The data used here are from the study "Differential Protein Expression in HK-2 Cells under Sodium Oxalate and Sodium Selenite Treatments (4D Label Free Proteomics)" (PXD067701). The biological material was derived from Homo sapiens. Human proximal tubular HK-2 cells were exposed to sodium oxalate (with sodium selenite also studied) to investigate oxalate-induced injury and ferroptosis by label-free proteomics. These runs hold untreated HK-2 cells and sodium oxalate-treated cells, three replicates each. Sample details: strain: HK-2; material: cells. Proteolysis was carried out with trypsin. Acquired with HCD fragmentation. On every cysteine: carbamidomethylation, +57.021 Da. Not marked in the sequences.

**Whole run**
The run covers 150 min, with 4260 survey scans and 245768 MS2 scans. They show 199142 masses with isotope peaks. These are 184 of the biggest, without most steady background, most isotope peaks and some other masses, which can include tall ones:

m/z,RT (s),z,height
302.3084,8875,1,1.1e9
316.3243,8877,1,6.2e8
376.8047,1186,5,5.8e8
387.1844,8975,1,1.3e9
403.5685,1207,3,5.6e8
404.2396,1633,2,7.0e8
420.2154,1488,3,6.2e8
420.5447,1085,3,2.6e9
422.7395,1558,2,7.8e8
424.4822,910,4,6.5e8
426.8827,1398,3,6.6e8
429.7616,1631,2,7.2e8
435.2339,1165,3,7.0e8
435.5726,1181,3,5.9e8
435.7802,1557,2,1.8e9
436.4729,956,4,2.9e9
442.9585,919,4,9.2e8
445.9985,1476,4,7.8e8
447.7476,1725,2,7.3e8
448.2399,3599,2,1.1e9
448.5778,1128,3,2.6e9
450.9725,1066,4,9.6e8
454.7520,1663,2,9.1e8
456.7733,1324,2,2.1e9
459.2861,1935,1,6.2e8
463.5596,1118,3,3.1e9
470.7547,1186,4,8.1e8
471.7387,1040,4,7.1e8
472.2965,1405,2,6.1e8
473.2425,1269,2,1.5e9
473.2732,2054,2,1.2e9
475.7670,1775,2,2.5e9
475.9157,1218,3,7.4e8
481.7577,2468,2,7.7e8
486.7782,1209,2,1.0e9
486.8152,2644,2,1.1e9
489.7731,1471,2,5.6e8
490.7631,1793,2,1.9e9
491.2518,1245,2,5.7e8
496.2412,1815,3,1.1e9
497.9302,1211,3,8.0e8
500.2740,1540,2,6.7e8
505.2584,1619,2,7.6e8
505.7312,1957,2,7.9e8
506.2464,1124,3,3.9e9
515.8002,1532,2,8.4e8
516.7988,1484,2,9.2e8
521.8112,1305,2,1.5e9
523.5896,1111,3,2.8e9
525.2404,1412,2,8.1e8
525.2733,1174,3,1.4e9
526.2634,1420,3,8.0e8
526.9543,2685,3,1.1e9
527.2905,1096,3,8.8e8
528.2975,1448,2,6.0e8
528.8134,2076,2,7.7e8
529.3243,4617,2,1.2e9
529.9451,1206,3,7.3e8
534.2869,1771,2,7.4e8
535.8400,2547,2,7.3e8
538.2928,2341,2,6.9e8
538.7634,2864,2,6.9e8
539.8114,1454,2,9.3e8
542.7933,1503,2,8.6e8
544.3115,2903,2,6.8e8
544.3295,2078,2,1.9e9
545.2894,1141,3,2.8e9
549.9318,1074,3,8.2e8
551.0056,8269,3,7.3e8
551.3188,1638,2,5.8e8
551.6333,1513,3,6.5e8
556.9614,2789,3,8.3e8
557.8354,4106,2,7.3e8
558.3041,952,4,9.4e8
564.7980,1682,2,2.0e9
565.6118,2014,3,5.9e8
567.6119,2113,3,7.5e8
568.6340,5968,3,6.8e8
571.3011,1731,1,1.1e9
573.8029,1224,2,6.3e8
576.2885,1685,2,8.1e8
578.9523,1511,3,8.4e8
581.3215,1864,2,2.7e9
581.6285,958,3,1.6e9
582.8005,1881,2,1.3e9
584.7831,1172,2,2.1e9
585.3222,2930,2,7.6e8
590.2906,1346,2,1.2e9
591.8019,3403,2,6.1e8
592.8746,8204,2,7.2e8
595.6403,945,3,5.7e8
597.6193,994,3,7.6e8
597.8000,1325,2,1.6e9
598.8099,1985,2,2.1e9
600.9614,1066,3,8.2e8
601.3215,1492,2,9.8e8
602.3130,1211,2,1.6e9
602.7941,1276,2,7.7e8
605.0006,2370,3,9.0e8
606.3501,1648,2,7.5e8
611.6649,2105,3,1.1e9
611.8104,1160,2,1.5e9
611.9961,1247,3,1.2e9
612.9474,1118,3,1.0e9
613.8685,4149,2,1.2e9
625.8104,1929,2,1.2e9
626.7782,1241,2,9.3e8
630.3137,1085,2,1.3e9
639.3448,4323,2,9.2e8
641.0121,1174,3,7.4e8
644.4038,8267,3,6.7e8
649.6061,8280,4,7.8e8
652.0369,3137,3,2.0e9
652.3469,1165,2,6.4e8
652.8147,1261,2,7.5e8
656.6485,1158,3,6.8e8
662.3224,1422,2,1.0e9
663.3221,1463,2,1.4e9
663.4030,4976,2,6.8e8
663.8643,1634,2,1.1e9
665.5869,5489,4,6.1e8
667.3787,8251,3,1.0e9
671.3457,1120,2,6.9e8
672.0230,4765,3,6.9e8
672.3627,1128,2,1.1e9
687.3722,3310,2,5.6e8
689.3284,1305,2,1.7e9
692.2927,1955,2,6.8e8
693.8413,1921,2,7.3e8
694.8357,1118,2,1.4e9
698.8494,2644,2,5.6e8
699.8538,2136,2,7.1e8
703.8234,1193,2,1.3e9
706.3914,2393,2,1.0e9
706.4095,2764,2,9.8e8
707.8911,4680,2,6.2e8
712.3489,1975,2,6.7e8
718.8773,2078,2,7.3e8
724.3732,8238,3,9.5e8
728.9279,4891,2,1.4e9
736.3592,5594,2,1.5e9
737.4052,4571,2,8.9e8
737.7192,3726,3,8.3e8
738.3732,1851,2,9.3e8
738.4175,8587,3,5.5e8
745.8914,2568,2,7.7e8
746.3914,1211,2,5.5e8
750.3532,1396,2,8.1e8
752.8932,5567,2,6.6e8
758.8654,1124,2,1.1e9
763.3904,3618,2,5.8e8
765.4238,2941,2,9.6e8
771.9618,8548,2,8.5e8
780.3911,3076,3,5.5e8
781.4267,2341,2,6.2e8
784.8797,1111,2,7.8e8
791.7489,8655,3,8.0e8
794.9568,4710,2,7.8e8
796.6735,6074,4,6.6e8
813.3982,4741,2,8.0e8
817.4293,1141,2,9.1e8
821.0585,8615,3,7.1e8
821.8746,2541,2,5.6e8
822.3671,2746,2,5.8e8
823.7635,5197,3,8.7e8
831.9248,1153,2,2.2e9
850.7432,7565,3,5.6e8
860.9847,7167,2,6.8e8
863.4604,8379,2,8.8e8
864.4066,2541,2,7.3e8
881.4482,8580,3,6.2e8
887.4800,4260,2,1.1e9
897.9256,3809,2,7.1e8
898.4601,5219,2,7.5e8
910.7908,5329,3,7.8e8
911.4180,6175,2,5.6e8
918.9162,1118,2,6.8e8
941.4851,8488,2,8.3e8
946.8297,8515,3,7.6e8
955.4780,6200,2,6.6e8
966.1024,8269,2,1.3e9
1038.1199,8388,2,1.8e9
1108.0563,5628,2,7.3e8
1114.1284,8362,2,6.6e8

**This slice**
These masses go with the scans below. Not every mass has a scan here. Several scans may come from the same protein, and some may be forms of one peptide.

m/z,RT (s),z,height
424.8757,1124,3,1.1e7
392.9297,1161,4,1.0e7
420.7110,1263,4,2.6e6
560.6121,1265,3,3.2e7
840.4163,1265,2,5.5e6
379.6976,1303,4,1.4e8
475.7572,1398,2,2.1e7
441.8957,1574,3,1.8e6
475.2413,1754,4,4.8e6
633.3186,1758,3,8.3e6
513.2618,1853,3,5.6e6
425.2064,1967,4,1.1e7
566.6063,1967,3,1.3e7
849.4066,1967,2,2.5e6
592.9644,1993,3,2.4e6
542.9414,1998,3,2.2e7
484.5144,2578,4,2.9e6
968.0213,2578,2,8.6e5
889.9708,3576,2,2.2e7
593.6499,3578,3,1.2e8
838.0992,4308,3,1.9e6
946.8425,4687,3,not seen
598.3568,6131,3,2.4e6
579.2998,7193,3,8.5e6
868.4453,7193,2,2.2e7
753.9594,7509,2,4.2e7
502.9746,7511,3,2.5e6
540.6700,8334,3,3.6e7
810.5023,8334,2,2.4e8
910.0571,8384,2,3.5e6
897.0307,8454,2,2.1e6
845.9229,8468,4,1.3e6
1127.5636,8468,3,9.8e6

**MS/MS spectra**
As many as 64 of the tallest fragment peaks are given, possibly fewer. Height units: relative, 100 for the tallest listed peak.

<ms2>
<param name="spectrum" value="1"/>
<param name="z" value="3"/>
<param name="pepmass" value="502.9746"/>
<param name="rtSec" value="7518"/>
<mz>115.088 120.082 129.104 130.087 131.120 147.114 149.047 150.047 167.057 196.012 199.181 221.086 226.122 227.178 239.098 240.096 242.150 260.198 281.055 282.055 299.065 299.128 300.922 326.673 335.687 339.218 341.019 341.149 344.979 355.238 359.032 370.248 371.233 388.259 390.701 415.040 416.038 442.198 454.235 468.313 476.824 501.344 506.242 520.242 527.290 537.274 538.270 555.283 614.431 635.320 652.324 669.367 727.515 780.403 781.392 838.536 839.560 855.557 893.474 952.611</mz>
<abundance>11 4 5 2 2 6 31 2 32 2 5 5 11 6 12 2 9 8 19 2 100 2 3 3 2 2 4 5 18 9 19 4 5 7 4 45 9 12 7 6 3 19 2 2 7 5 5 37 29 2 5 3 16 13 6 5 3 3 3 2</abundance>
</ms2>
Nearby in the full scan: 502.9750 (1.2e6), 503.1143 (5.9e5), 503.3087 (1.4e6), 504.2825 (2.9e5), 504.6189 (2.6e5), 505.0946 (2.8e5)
First choice: TPENLPQILLQLK
Confidence: 99%
Protein: Matrin-3 (MATR3, P43243)
What each peak is:
147.114	y1+ +K
260.198	y2+ +L
388.259	y3+ +Q
501.344	y4+ +L
614.431	y5+ +L
727.515	y6+ +I
855.557	y7+ +Q
952.611	y8+ +P
476.824	y8++
442.198	b4+
555.283	b5+ +L
652.324	b6+ +P
780.403	b7+ +Q
893.474	b8+ +I
129.104	y1-H2O+
130.087	y1-NH3+
370.248	y3-H2O+
371.233	y3-NH3+
838.536	y7-NH3+
468.313	y8-NH3++
537.274	b5-H2O+
635.320	b6-NH3+
527.290	a5+
341.149	internal PEN
355.238	internal QIL
454.235	internal PENL

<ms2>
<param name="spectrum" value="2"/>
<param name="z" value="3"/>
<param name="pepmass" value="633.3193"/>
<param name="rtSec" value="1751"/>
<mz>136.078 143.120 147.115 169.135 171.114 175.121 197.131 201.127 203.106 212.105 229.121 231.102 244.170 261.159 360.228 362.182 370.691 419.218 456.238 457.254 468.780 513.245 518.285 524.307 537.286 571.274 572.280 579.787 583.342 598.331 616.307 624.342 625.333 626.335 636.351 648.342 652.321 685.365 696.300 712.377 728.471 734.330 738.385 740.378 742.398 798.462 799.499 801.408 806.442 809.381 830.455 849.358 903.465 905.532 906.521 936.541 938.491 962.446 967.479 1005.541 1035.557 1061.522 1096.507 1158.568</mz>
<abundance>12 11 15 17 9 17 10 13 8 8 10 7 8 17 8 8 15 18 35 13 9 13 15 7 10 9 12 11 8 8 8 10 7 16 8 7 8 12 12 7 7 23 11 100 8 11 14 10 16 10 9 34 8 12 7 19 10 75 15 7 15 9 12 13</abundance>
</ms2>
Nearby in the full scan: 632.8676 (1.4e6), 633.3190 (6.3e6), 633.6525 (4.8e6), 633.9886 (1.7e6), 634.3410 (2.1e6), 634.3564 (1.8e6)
First choice: DRGPSLNPVLDYDHGSR
Confidence: 99%
Protein: Matrin-3 (MATR3, P43243)
What each peak is:
175.121	y1+ +R
456.238	y4+ +HGS
734.330	y6+ +YD
849.358	y7+ +D
962.446	y8+ +L
1061.522	y9+ +V
1158.568	y10+ +P
579.787	y10++
513.245	b5+
626.335	b6+ +L
740.378	b7+ +N
370.691	b7++
419.218	b8++ +P
571.274	y10-NH3++
362.182	b7-NH3++
169.135	internal PV-CO
197.131	internal PV
201.127	internal SL
212.105	internal NP
229.121	internal LD
136.078	imm(Y)

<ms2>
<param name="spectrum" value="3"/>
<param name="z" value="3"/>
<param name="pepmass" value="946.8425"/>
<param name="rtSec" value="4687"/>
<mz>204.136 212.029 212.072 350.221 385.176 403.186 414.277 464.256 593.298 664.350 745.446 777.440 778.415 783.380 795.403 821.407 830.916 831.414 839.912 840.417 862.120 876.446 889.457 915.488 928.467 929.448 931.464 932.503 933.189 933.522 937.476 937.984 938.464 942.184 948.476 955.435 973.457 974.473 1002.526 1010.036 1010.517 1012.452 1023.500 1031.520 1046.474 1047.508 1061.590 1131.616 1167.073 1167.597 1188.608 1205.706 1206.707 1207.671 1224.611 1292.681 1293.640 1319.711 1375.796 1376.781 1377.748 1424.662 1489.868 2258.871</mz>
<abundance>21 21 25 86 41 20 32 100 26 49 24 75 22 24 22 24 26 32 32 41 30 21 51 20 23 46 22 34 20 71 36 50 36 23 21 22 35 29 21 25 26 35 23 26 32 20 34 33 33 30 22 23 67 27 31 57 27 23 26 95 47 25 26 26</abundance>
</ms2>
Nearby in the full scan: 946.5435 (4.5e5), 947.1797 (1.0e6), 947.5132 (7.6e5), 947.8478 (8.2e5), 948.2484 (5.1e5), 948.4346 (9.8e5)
First choice: no confident match

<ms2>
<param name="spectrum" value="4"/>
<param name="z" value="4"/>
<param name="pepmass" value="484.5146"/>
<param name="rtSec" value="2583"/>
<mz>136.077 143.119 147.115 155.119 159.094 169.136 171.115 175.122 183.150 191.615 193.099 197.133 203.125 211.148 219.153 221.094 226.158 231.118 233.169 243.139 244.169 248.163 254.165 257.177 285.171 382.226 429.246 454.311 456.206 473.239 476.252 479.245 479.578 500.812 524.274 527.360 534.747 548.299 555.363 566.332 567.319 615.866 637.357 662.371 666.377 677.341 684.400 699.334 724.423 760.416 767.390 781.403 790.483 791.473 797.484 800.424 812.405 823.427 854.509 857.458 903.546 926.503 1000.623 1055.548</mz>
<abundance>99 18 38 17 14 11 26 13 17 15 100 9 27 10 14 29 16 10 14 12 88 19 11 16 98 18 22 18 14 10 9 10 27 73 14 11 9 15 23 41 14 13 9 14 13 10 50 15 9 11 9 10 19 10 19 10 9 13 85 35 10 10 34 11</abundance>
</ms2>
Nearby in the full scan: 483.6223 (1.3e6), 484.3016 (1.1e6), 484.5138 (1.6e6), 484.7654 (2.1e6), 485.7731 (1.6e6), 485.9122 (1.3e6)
First choice: RGAPPSSNIEDFHGLLPK
Confidence: 90%
Protein: Matrin-3 (MATR3, P43243)
What each peak is:
147.115	y1+ +K
244.169	y2+ +P
527.360	y5+ +GLL
926.503	y8+ +DFH
1055.548	y9+ +E
285.171	b3+ +RGA
382.226	b4+ +P
191.615	b4++
767.390	b8+
226.158	y2-H2O+
548.299	b6-H2O+
257.177	a3+

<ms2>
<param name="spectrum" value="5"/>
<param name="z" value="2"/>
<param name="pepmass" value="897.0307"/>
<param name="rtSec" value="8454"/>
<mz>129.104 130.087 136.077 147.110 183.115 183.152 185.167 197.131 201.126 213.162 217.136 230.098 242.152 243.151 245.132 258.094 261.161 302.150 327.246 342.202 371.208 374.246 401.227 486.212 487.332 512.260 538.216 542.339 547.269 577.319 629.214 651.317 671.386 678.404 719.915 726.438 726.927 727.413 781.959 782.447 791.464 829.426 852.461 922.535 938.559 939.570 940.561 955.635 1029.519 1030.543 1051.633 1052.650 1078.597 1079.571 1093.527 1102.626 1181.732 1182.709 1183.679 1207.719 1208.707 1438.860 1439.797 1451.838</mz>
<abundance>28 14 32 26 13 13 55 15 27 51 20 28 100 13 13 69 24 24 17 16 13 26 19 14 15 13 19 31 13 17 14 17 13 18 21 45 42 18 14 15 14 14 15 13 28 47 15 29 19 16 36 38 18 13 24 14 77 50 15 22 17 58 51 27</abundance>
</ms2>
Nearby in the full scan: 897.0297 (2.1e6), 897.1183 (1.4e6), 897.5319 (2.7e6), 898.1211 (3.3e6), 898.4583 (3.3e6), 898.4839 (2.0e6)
First choice: LVEPFGVISNHLILNK
Confidence: 99%
Protein: Matrin-3 (MATR3, P43243)
What each peak is:
147.110	y1+ +K
261.161	y2+ +N
374.246	y3+ +L
487.332	y4+ +I
938.559	y8+
1051.633	y9+ +I
1207.719	y11+ +GV
1451.838	y13+ +PF
726.438	y13++
213.162	b2+ +LV
342.202	b3+ +E
129.104	y1-H2O+
130.087	y1-NH3+
781.959	y14-H2O++
782.447	y14-NH3++
185.167	a2+
302.150	internal PFG

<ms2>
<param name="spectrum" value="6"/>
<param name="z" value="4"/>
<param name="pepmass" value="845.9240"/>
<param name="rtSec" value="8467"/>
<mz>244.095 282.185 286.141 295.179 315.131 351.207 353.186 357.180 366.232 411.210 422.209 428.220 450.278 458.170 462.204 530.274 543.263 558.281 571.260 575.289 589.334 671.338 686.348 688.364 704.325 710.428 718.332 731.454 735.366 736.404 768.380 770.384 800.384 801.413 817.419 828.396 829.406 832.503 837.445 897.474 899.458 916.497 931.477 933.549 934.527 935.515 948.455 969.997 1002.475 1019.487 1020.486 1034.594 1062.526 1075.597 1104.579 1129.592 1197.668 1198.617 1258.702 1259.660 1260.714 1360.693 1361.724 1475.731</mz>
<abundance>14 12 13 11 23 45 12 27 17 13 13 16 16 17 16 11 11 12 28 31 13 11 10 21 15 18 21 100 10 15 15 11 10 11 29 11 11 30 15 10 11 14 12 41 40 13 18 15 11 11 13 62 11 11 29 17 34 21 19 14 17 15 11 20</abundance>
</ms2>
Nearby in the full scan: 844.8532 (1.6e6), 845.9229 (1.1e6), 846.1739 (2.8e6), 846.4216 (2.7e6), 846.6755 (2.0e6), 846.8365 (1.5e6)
First choice: INEAFIEMATTEDAQAAVDYYTTTPALVFGK
Confidence: 99%
Protein: Matrin-3 (MATR3, P43243)
What each peak is:
351.207	y3+ +FGK
450.278	y4+ +V
282.185	y5++ +L
731.454	y7+ +PA
366.232	y7++
832.503	y8+ +T
933.549	y9+ +T
1034.594	y10+ +T
1197.668	y11+ +Y
1475.731	y13+ +DY
357.180	b3+ +INE
428.220	b4+ +A
575.289	b5+ +F
688.364	b6+ +I
817.419	b7+ +E
948.455	b8+ +M
1019.487	b9+ +A
671.338	b6-NH3+
800.384	b7-NH3+
1002.475	b9-NH3+
244.095	internal NE
286.141	internal AVD
315.131	internal NEA
462.204	internal NEAF
1020.486	b9+ iso1

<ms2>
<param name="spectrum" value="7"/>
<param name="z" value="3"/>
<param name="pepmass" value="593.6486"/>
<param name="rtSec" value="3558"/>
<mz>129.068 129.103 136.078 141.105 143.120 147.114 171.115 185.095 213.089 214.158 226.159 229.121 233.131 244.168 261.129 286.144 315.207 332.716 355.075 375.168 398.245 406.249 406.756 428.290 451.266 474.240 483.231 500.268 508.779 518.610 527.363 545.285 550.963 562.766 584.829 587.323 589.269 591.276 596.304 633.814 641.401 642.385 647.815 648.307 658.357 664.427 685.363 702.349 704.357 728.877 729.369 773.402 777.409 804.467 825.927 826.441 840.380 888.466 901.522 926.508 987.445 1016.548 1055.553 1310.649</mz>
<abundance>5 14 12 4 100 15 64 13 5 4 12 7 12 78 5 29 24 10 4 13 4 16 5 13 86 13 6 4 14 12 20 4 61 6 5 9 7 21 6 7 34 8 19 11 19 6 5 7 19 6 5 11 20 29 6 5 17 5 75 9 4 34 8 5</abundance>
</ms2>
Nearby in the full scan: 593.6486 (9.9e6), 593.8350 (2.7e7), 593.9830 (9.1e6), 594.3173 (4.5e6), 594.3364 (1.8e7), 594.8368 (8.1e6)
Against scan 4, the neutral mass is about 156.11 Da lighter. The peaks in common include that scan's y1+, y2+, y5+, y8+ and y9+. Moved by the same mass: that scan's b3+ to 129.068 (b2+ here).
First choice: GAPPSSNIEDFHGLLPK
Confidence: 99%
Protein: Matrin-3 (MATR3, P43243)
What each peak is:
147.114	y1+ +K
244.168	y2+ +P
527.363	y5+ +GLL
664.427	y6+ +H
332.716	y6++
406.249	y7++ +F
926.508	y8+ +D
1055.553	y9+ +E
584.829	y10++ +I
685.363	y12++ +SN
728.877	y13++ +S
777.409	y14++ +P
518.610	y14+++
825.927	y15++ +P
550.963	y15+++
129.068	b2+ +GA
129.103	y1-H2O+
226.159	y2-H2O+

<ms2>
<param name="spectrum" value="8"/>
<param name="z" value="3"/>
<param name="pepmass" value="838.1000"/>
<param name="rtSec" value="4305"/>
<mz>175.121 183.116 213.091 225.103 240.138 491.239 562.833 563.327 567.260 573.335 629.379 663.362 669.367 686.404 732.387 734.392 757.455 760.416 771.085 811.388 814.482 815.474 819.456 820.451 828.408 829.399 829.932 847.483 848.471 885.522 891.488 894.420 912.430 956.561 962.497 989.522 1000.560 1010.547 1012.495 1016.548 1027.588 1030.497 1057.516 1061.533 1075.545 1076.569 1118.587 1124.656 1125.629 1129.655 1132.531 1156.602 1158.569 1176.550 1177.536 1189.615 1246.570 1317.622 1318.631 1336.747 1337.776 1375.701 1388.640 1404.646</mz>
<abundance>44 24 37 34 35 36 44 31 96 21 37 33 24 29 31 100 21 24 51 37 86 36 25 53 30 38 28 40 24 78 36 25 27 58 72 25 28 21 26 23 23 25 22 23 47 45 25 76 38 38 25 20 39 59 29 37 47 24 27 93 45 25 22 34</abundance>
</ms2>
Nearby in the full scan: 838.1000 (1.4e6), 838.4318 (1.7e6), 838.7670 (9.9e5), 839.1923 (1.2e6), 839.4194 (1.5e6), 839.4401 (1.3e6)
First choice: SHDVQPFTYTPDPAAAGALNVNVK
Confidence: 90%
Protein: Nuclear factor of activated T-cells 5 (NFAT5, O94916)
What each peak is:
573.335	y5+
757.455	y7+ +AL
814.482	y8+ +G
885.522	y9+ +A
956.561	y10+ +A
1027.588	y11+ +A
1124.656	y12+ +P
562.833	y12++
1336.747	y14+ +PD
225.103	b2+ +SH
567.260	b5+ +DVQ
811.388	b7+ +PF
912.430	b8+ +T
1176.550	b10+ +YT
1388.640	b12+ +PD
1010.547	y11-NH3+
894.420	b8-H2O+
240.138	internal PAA

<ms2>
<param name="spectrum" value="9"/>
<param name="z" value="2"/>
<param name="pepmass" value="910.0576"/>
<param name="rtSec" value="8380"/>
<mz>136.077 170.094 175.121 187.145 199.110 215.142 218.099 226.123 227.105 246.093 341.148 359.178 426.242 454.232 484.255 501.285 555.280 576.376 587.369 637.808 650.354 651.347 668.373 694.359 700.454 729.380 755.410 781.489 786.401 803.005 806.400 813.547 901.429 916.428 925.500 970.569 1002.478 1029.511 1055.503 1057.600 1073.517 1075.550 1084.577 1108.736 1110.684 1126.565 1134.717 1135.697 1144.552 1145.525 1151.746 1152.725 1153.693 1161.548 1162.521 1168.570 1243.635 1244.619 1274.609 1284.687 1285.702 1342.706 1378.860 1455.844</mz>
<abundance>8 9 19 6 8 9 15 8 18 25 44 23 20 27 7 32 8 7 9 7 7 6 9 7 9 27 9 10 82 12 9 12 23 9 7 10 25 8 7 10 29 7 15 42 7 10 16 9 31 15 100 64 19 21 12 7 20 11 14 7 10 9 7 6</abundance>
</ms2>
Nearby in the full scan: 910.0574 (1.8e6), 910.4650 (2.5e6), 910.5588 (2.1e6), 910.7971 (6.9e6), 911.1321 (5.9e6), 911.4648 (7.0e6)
First choice: ITPENLPQILLQLK[Carbamyl]R
Confidence: 85%
Runners-up: something else (15%)
Protein: Matrin-3 (MATR3, P43243)
What each peak is:
175.121	y1+ +R
587.369	y4+ +QLK[Carbamyl]
700.454	y5+ +L
813.547	y6+ +L
1151.746	y9+ +PQI
576.376	y9++
1378.860	y11+ +NL
215.142	b2+ +IT
555.280	b5+ +PEN
668.373	b6+ +L
1134.717	y9-NH3+
650.354	b6-H2O+
651.347	b6-NH3+
1455.844	b13-H2O+
187.145	a2+
341.148	internal PEN
454.232	internal PENL

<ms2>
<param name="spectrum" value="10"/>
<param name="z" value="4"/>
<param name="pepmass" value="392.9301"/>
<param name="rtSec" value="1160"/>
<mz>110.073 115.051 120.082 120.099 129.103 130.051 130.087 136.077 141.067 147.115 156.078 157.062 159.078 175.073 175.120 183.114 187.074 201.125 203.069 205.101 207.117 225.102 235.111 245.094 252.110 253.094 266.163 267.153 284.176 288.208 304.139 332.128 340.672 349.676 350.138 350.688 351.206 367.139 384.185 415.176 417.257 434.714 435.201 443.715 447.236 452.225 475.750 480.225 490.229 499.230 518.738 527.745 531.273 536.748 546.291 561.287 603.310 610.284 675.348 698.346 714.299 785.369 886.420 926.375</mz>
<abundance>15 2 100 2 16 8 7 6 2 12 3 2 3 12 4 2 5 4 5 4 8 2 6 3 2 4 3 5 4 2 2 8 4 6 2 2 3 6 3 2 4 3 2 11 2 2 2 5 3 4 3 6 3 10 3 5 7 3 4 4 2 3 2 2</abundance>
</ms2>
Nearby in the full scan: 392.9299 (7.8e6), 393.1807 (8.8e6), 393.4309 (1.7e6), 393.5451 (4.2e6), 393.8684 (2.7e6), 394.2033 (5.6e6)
First choice: DSFFGETSHNYHK
Confidence: 99%
Protein: Matrin-3 (MATR3, P43243)
What each peak is:
147.115	y1+ +K
284.176	y2+ +H
447.236	y3+ +Y
561.287	y4+ +N
698.346	y5+ +H
349.676	y5++
785.369	y6+ +S
886.420	y7+ +T
443.715	y7++
536.748	y9++ +GE
610.284	y10++ +F
203.069	b2+ +DS
350.138	b3+ +F
129.103	y1-H2O+
130.087	y1-NH3+
266.163	y2-H2O+
267.153	y2-NH3+
384.185	y6-H2O++
434.714	y7-H2O++
435.201	y7-NH3++
499.230	y8-H2O++
527.745	y9-H2O++
332.128	b3-H2O+
175.073	a2+
159.078	internal GE-CO
187.074	internal GE
205.101	internal FG
207.117	internal SF-CO
225.102	internal SH
235.111	internal SF
252.110	internal HN
415.176	internal HNY
110.073	imm(H)
120.082	imm(F)
136.077	imm(Y)

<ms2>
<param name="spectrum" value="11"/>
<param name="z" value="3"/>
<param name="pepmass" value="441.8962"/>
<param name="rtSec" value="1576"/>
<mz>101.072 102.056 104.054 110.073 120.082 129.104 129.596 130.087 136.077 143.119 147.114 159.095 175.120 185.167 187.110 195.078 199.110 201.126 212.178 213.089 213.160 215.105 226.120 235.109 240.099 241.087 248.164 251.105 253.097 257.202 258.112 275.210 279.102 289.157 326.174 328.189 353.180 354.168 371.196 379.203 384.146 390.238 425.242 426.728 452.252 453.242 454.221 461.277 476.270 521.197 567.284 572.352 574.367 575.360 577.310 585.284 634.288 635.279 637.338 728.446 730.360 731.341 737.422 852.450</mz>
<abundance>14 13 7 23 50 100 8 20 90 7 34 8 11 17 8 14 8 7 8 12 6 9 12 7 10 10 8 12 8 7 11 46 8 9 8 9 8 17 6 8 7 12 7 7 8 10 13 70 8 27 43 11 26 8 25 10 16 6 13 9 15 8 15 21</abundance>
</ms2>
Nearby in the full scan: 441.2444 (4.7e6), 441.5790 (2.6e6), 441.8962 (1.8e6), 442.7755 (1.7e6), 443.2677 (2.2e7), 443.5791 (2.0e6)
First choice: DHMHLIPTMTK
Confidence: 99%
Protein: Protein FAM136A (FAM136A, Q96C01)
What each peak is:
147.114	y1+ +K
248.164	y2+ +T
379.203	y3+ +M
577.310	y5+ +PT
289.157	y5++
253.097	b2+ +DH
521.197	b4+ +MH
634.288	b5+ +L
129.104	y1-H2O+
130.087	y1-NH3+
104.054	imm(M)
110.073	imm(H)

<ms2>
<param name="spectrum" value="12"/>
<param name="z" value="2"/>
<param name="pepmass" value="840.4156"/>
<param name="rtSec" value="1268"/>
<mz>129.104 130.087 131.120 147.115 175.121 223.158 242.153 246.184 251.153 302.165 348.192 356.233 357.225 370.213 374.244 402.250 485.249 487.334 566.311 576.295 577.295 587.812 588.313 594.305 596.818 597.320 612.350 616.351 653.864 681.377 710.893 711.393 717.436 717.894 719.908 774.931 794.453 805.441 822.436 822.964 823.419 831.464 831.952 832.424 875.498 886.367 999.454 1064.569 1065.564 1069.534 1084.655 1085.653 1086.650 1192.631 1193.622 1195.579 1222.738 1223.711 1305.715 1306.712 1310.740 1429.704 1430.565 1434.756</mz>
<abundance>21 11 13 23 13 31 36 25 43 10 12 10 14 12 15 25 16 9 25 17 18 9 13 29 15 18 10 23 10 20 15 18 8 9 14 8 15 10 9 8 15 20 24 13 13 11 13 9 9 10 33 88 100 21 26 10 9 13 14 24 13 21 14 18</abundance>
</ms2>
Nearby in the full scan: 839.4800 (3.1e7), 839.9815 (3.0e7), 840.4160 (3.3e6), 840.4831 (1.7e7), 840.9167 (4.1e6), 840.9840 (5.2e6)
First choice: HLCSICDLPVHSNK
Confidence: 90%
Protein: Matrin-3 (MATR3, P43243)
What each peak is:
147.115	y1+ +K
348.192	y3+ +SN
485.249	y4+ +H
681.377	y6+ +PV
794.453	y7+ +L
1069.534	y9+ +CD
251.153	b2+ +HL
886.367	b7+
999.454	b8+ +L
1195.579	b10+ +PV
129.104	y1-H2O+
130.087	y1-NH3+
566.311	y5-H2O+
223.158	a2+

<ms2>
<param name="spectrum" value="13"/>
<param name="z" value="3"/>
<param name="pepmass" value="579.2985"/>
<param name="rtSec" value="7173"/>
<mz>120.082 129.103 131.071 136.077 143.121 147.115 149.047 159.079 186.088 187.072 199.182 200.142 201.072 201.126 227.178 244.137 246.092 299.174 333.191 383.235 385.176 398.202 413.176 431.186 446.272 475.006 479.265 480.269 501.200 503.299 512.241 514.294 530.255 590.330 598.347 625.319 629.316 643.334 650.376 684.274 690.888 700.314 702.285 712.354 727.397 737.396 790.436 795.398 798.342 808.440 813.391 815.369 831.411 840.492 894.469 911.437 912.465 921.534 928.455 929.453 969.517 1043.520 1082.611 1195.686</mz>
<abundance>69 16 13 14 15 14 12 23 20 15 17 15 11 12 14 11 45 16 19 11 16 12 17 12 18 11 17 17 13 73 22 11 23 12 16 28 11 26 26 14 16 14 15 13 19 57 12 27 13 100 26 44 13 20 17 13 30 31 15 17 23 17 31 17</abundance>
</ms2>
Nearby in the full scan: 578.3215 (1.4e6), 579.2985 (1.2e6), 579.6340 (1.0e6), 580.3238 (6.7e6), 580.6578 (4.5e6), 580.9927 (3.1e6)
First choice: DADQASNILASFGLSAR
Confidence: 99%
Protein: Matrin-3 (MATR3, P43243)
What each peak is:
333.191	y3+ +SAR
446.272	y4+ +L
503.299	y5+ +G
650.376	y6+ +F
737.396	y7+ +S
808.440	y8+ +A
921.534	y9+ +L
187.072	b2+ +DA
501.200	b5+ +DQA
702.285	b7+ +SN
815.369	b8+ +I
928.455	b9+ +L
790.436	y8-H2O+
684.274	b7-H2O+
798.342	b8-NH3+
911.437	b9-NH3+
159.079	a2+
120.082	imm(F)
929.453	b9+ iso1

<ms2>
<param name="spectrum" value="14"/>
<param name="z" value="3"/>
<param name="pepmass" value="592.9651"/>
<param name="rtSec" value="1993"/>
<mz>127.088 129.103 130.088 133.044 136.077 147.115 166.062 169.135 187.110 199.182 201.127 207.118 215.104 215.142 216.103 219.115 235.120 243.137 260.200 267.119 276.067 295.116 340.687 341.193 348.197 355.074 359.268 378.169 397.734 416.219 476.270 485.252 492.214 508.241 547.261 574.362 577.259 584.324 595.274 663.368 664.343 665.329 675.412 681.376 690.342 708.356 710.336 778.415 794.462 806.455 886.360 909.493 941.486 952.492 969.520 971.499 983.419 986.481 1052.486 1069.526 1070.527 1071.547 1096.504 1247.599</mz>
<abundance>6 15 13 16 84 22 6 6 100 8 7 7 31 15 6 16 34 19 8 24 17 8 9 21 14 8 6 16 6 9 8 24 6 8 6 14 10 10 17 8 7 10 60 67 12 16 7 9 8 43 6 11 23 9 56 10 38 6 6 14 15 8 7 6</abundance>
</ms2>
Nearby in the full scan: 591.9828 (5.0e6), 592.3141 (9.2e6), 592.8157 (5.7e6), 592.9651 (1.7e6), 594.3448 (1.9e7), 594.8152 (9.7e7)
Compared with scan 12, the neutral mass is about 97.06 Da heavier. Recurring here: that scan's y1+, y3+, y4+, y6+, y7+ and y9+. Shifted by that mass: scan 12's b7+ to 983.419 (b8+ here), b8+ to 1096.504 (b9+ here).
First choice: PHLCSICDLPVHSNK
Confidence: 99%
Protein: Matrin-3 (MATR3, P43243)
What each peak is:
147.115	y1+ +K
348.197	y3+ +SN
485.252	y4+ +H
584.324	y5+ +V
681.376	y6+ +P
341.193	y6++
794.462	y7+ +L
397.734	y7++
909.493	y8+ +D
1069.526	y9+ +C
235.120	b2+ +PH
508.241	b4+ +LC
595.274	b5+ +S
708.356	b6+ +I
983.419	b8+ +CD
492.214	b8++
1096.504	b9+ +L
129.103	y1-H2O+
130.088	y1-NH3+
663.368	y6-H2O+
664.343	y6-NH3+
1052.486	y9-NH3+
577.259	b5-H2O+
690.342	b6-H2O+
133.044	imm(C(cam))
1070.527	y9+ iso1

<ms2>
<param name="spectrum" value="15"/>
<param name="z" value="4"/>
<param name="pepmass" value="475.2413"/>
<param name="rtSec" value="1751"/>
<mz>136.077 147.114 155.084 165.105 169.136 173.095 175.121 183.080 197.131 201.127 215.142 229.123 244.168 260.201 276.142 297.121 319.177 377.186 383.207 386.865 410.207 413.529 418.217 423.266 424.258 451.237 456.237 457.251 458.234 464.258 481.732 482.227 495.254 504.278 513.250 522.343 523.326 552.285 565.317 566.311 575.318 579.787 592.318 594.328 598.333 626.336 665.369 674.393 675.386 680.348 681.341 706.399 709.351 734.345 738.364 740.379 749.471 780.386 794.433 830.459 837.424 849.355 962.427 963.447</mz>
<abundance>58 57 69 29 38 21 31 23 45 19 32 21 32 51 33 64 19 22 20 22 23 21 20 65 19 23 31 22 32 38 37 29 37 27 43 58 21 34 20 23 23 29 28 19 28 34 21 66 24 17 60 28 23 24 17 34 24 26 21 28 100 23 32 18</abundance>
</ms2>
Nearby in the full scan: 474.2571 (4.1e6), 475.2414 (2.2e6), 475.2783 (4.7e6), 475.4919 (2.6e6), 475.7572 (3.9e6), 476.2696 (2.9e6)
Same neutral mass as scan 2, at another charge and at about the same time. Recurring here: scan 2's b5+, b6+, b7+, y1+, y4+, y7+ and y10++.
First choice: DRGPSLNPVLDYDHGSR
Confidence: 99%
Protein: Matrin-3 (MATR3, P43243)
What each peak is:
175.121	y1+ +R
319.177	y3+ +GS
456.237	y4+ +H
849.355	y7+ +DYD
481.732	y8++ +L
579.787	y10++ +PV
386.865	y10+++
513.250	b5+
626.336	b6+ +L
740.379	b7+ +N
837.424	b8+ +P
410.207	b8-H2O++
424.258	internal LNPV
136.077	imm(Y)

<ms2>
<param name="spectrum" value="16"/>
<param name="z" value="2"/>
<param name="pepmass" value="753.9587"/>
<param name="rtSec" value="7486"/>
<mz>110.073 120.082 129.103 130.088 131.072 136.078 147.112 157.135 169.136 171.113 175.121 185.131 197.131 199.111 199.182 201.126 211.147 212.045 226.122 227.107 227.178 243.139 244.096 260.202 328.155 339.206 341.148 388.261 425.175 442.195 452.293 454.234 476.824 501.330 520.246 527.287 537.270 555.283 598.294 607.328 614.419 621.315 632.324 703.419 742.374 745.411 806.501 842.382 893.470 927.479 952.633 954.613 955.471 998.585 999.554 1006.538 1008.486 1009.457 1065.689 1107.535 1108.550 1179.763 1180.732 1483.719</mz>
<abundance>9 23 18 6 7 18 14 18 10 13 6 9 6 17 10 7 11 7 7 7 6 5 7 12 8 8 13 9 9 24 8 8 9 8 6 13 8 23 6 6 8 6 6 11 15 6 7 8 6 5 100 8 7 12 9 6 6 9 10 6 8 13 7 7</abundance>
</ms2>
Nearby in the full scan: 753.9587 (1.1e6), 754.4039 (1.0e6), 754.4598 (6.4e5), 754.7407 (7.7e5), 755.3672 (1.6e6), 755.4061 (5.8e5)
Same neutral mass as scan 1, in a different charge state. Shared peaks include scan 1's b4+, b5+, b8+, y1+, y3+, y5+ and y8+.
First choice: TPENLPQILLQLK
Confidence: 99%
Protein: Matrin-3 (MATR3, P43243)
What each peak is:
147.112	y1+ +K
388.261	y3+ +QL
501.330	y4+ +L
614.419	y5+ +L
952.633	y8+ +PQI
1065.689	y9+ +L
1179.763	y10+ +N
703.419	y12++ +PE
199.111	b2+ +TP
328.155	b3+ +E
442.195	b4+ +N
555.283	b5+ +L
893.470	b8+ +PQI
1006.538	b9+ +L
129.103	y1-H2O+
130.088	y1-NH3+
425.175	b4-NH3+
537.270	b5-H2O+
171.113	a2+
341.148	internal PEN

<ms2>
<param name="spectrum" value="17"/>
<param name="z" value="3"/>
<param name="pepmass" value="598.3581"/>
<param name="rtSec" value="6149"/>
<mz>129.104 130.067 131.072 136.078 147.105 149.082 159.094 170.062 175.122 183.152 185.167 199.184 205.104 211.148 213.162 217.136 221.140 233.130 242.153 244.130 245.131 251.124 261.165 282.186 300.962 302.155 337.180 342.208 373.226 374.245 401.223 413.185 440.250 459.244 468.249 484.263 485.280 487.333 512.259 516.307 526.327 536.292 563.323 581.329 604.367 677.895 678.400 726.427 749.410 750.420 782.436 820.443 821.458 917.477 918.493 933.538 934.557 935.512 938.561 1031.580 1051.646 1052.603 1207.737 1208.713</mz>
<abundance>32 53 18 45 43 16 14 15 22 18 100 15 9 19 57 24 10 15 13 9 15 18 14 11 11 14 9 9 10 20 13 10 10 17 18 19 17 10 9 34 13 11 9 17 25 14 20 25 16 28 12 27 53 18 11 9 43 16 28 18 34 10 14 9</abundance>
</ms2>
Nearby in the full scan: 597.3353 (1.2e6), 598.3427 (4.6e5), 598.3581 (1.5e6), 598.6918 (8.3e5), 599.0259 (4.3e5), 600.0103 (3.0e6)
Same neutral mass as scan 5, at another charge, but 38 min earlier. Shared peaks include that scan's b2+, b3+, y3+, y4+, y8+, y9+, y11+ and y13++.
First choice: LVEPFGVISNHLILNK
Confidence: 90%
Protein: Matrin-3 (MATR3, P43243)
What each peak is:
374.245	y3+ +LNK
487.333	y4+ +I
938.561	y8+
1051.646	y9+ +I
526.327	y9++
1207.737	y11+ +GV
604.367	y11++
677.895	y12++ +F
726.427	y13++ +P
213.162	b2+ +LV
342.208	b3+ +E
129.104	y1-H2O+
244.130	y2-NH3+
782.436	y14-NH3++
185.167	a2+
302.155	internal PFG
401.223	internal PFGV
678.400	y12++ iso1

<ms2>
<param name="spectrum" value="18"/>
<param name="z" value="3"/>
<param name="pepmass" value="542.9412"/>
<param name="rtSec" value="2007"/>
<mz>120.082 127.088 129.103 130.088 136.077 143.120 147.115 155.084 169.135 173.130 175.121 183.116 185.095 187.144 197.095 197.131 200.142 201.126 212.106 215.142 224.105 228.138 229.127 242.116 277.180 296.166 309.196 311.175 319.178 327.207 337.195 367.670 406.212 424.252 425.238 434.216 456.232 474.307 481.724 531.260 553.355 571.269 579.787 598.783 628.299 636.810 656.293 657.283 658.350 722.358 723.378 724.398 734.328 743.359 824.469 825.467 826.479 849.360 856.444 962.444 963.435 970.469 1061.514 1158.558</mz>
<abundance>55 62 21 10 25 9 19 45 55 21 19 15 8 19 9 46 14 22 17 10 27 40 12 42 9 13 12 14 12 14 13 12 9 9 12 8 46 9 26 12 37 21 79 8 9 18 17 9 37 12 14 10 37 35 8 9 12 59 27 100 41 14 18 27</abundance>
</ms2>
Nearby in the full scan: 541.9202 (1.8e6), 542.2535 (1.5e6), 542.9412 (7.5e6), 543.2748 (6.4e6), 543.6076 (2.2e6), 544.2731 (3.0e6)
Compared with scan 2, the neutral mass is about 271.13 Da lighter. Recurring here: scan 2's y1+, y4+, y6+, y7+, y8+, y9+, y10+ and y10++. Shifted by that mass: scan 2's b5+ to 242.116 (b3+ here).
First choice: GPSLNPVLDYDHGSR
Confidence: 99%
Protein: Matrin-3 (MATR3, P43243)
What each peak is:
175.121	y1+ +R
319.178	y3+ +GS
456.232	y4+ +H
571.269	y5+ +D
734.328	y6+ +Y
367.670	y6++
849.360	y7+ +D
962.444	y8+ +L
481.724	y8++
1061.514	y9+ +V
531.260	y9++
1158.558	y10+ +P
579.787	y10++
636.810	y11++ +N
155.084	b2+ +GP
242.116	b3+ +S
628.299	y11-NH3++
224.105	b3-H2O+
337.195	b4-H2O+
127.088	a2+
169.135	internal PV-CO
173.130	internal SL-CO
183.116	internal SL-H2O
185.095	internal PS
197.131	internal PV
200.142	internal LN-CO
201.126	internal SL
212.106	internal NP
228.138	internal LN
311.175	internal NPV
136.077	imm(Y)

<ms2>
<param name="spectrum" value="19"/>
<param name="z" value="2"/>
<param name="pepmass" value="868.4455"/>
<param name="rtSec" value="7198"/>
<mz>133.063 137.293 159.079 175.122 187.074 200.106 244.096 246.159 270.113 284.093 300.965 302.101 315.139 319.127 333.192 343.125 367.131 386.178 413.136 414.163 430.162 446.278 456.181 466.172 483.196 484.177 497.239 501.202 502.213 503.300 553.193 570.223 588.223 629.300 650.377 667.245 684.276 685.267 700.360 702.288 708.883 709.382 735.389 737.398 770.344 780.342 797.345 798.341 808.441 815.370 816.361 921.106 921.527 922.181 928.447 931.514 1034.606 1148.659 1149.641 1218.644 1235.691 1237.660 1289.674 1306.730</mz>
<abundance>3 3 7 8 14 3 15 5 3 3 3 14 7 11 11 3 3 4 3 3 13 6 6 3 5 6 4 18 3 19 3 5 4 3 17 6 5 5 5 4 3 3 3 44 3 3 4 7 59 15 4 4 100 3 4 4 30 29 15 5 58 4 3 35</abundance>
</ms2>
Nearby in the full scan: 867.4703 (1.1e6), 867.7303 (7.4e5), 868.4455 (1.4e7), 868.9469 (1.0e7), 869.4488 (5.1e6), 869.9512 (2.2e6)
Same neutral mass as scan 13, in a different charge state and at about the same time. Shared peaks include that scan's b9+, y3+, y4+, y5+, y6+, y7+, y8+ and y9+.
First choice: DADQASNILASFGLSAR
Confidence: 99%
Protein: Matrin-3 (MATR3, P43243)
What each peak is:
175.122	y1+ +R
246.159	y2+ +A
333.192	y3+ +S
446.278	y4+ +L
503.300	y5+ +G
650.377	y6+ +F
737.398	y7+ +S
808.441	y8+ +A
921.527	y9+ +L
1034.606	y10+ +I
1148.659	y11+ +N
1235.691	y12+ +S
1306.730	y13+ +A
187.074	b2+ +DA
302.101	b3+ +D
430.162	b4+ +Q
501.202	b5+ +A
815.370	b8+ +SNI
928.447	b9+ +L
709.382	y14-NH3++
284.093	b3-H2O+
413.136	b4-NH3+
484.177	b5-NH3+
570.223	b6-H2O+
797.345	b8-H2O+
798.341	b8-NH3+
159.079	a2+
200.106	internal QA
244.096	internal DQ

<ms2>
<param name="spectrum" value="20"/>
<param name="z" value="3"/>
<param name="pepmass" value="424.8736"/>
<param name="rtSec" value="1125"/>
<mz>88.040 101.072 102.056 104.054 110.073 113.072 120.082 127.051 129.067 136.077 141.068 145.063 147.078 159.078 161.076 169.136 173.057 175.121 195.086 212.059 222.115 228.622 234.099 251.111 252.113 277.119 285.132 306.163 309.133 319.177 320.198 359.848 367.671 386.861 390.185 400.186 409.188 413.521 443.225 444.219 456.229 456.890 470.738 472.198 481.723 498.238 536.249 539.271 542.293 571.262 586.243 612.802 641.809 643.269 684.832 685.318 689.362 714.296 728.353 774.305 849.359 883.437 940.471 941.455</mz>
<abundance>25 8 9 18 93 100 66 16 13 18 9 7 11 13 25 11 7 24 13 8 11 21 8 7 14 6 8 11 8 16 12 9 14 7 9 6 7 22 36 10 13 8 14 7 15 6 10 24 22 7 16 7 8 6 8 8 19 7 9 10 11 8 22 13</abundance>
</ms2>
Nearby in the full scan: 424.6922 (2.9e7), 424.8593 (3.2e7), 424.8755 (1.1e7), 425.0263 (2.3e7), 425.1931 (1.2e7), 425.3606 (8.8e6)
Against scan 18, this peptide measures about 354.20 Da lighter. Recurring here: that scan's y1+, y3+, y4+, y5+, y6++, y7+ and y8++.
First choice: NPVLDYDHGSR
Confidence: 90%
Protein: Matrin-3 (MATR3, P43243)
What each peak is:
175.121	y1+ +R
319.177	y3+ +GS
456.229	y4+ +H
228.622	y4++
571.262	y5+ +D
367.671	y6++ +Y
849.359	y7+ +D
481.723	y8++ +L
386.861	y10+++ +PV
685.318	b6-NH3+
88.040	imm(D)
110.073	imm(H)
136.077	imm(Y)

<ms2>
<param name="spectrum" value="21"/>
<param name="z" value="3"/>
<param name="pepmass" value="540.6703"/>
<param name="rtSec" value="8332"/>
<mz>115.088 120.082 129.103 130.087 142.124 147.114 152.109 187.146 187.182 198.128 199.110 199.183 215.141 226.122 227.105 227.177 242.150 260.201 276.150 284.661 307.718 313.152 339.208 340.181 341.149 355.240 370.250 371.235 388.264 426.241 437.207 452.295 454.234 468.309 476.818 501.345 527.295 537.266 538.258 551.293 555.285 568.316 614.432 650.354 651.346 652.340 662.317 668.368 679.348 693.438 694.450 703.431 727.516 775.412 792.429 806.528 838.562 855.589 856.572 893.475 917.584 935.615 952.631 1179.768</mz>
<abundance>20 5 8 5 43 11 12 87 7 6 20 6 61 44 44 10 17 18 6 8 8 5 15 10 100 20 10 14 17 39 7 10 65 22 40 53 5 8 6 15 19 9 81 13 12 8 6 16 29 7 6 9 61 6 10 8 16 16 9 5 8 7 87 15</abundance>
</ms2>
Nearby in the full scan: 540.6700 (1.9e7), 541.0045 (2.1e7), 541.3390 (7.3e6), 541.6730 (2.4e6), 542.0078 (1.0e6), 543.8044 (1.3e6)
Relative to scan 16, the neutral mass is about 113.09 Da heavier. The peaks in common include that scan's y1+, y3+, y5+, y8+, y10+ and y12++. Shifted by that mass: scan 16's b4+ to 555.285 (b5+ here), b5+ to 668.368 (b6+ here).
First choice: ITPENLPQILLQLK
Confidence: 99%
Protein: Matrin-3 (MATR3, P43243)
What each peak is:
147.114	y1+ +K
260.201	y2+ +L
388.264	y3+ +Q
501.345	y4+ +L
614.432	y5+ +L
307.718	y5++
727.516	y6+ +I
952.631	y8+ +PQ
476.818	y8++
1179.768	y10+ +NL
703.431	y12++ +PE
215.141	b2+ +IT
555.285	b5+ +PEN
668.368	b6+ +L
893.475	b8+ +PQ
129.103	y1-H2O+
130.087	y1-NH3+
370.250	y3-H2O+
371.235	y3-NH3+
468.309	y8-NH3++
537.266	b5-H2O+
538.258	b5-NH3+
650.354	b6-H2O+
651.346	b6-NH3+
187.146	a2+
198.128	internal PQ-CO
199.110	internal TP
199.183	internal IL-CO
226.122	internal PQ
227.105	internal PE
227.177	internal IL
339.208	internal LPQ
341.149	internal PEN
355.240	internal QIL
452.295	internal LPQI
454.234	internal PENL
679.348	internal PENLPQ
693.438	internal PQILLQ

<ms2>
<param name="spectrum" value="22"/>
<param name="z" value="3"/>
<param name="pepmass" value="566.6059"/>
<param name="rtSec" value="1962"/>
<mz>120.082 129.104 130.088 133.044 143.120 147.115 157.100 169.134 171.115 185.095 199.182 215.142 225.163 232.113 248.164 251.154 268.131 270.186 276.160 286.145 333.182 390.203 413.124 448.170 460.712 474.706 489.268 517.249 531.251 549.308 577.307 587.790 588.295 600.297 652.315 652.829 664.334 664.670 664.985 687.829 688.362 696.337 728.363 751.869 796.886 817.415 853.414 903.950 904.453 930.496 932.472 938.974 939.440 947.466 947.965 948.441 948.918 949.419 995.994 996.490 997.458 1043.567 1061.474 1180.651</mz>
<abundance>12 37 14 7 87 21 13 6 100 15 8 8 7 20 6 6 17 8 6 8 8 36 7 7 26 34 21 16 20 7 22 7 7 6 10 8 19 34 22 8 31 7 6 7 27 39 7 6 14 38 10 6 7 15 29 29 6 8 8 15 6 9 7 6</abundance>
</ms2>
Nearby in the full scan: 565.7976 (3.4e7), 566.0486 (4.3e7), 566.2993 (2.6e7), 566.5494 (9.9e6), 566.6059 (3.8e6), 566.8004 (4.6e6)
Relative to scan 11, this peptide measures about 374.13 Da heavier. Shared peaks include that scan's y1+, y2+ and y5+.
First choice: CVDDHMHLIPTMTK
Confidence: 90%
Protein: Protein FAM136A (FAM136A, Q96C01)
What each peak is:
147.115	y1+ +K
248.164	y2+ +T
577.307	y5+ +PTM
448.170	b7++
129.104	y1-H2O+
130.088	y1-NH3+
133.044	a1+
232.113	a2+

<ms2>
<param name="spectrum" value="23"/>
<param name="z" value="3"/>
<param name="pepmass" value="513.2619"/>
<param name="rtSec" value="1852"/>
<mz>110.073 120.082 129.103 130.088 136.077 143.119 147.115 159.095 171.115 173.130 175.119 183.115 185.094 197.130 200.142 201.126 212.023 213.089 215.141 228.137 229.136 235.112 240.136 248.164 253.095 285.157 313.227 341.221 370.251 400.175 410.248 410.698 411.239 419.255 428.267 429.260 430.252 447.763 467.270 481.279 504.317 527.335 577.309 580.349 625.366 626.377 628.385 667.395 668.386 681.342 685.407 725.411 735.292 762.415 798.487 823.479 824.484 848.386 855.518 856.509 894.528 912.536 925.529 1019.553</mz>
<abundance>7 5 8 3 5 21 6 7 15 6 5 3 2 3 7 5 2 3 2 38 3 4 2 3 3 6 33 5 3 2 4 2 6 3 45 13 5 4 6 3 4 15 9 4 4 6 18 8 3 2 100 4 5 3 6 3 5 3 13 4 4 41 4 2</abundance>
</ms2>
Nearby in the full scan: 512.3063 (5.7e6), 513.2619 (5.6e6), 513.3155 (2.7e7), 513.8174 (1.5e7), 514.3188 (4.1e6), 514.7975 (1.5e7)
Against scan 22, this peptide measures about 160.03 Da lighter. Recurring here: that scan's y1+, y2+ and y5+.
First choice: VDDHMHLIPTMTK
Confidence: 65%
Runners-up: something else (35%)
Protein: Protein FAM136A (FAM136A, Q96C01), if the peptide is right
What each peak is:
147.115	y1+ +K
248.164	y2+ +T
577.309	y5+ +PTM
735.292	b6+
848.386	b7+ +L
129.103	y1-H2O+
130.088	y1-NH3+
110.073	imm(H)

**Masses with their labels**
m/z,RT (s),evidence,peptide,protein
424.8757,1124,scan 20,NPVLDYDHGSR,MATR3
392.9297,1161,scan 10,DSFFGETSHNYHK,MATR3
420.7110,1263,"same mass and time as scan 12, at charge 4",HLCSICDLPVHSNK,MATR3
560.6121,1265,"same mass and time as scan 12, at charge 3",HLCSICDLPVHSNK,MATR3
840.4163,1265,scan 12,HLCSICDLPVHSNK,MATR3
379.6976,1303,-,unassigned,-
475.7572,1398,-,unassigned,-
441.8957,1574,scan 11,DHMHLIPTMTK,FAM136A
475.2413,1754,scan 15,DRGPSLNPVLDYDHGSR,MATR3
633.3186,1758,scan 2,DRGPSLNPVLDYDHGSR,MATR3
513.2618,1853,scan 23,VDDHMHLIPTMTK (uncertain),"FAM136A, if the peptide is right"
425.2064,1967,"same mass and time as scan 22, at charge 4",CVDDHMHLIPTMTK,FAM136A
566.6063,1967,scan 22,CVDDHMHLIPTMTK,FAM136A
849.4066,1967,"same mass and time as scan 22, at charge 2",CVDDHMHLIPTMTK,FAM136A
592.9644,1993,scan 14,PHLCSICDLPVHSNK,MATR3
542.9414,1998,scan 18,GPSLNPVLDYDHGSR,MATR3
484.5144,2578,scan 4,RGAPPSSNIEDFHGLLPK,MATR3
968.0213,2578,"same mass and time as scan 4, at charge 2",RGAPPSSNIEDFHGLLPK,MATR3
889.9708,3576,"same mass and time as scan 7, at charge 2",GAPPSSNIEDFHGLLPK,MATR3
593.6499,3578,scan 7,GAPPSSNIEDFHGLLPK,MATR3
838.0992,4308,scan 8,SHDVQPFTYTPDPAAAGALNVNVK,NFAT5
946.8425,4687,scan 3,unassigned,-
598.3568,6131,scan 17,LVEPFGVISNHLILNK,MATR3
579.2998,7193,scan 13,DADQASNILASFGLSAR,MATR3
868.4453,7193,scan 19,DADQASNILASFGLSAR,MATR3
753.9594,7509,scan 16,TPENLPQILLQLK,MATR3
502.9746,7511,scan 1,TPENLPQILLQLK,MATR3
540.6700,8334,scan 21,ITPENLPQILLQLK,MATR3
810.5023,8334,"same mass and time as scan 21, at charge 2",ITPENLPQILLQLK,MATR3
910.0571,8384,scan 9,ITPENLPQILLQLK[Carbamyl]R,MATR3
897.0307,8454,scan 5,LVEPFGVISNHLILNK,MATR3
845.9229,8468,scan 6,INEAFIEMATTEDAQAAVDYYTTTPALVFGK,MATR3
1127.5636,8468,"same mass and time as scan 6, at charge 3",INEAFIEMATTEDAQAAVDYYTTTPALVFGK,MATR3

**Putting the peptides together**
- Scans 1, 2, 4, 5, 6, 7, 9, 10, 12, 13, 14, 15, 16, 17, 18, 19, 20 and 21: 14 peptides of Matrin-3 (MATR3, P43243). These scans cover residues 104-120, 133-147, 191-207, 233-245, 270-287, 290-304 and 418-464 of its 847 residues.
- Scans 11 and 22: 2 peptides of Protein FAM136A (FAM136A, Q96C01). These scans cover residues 114-127 of its 138 residues. Scan 23 may belong here too.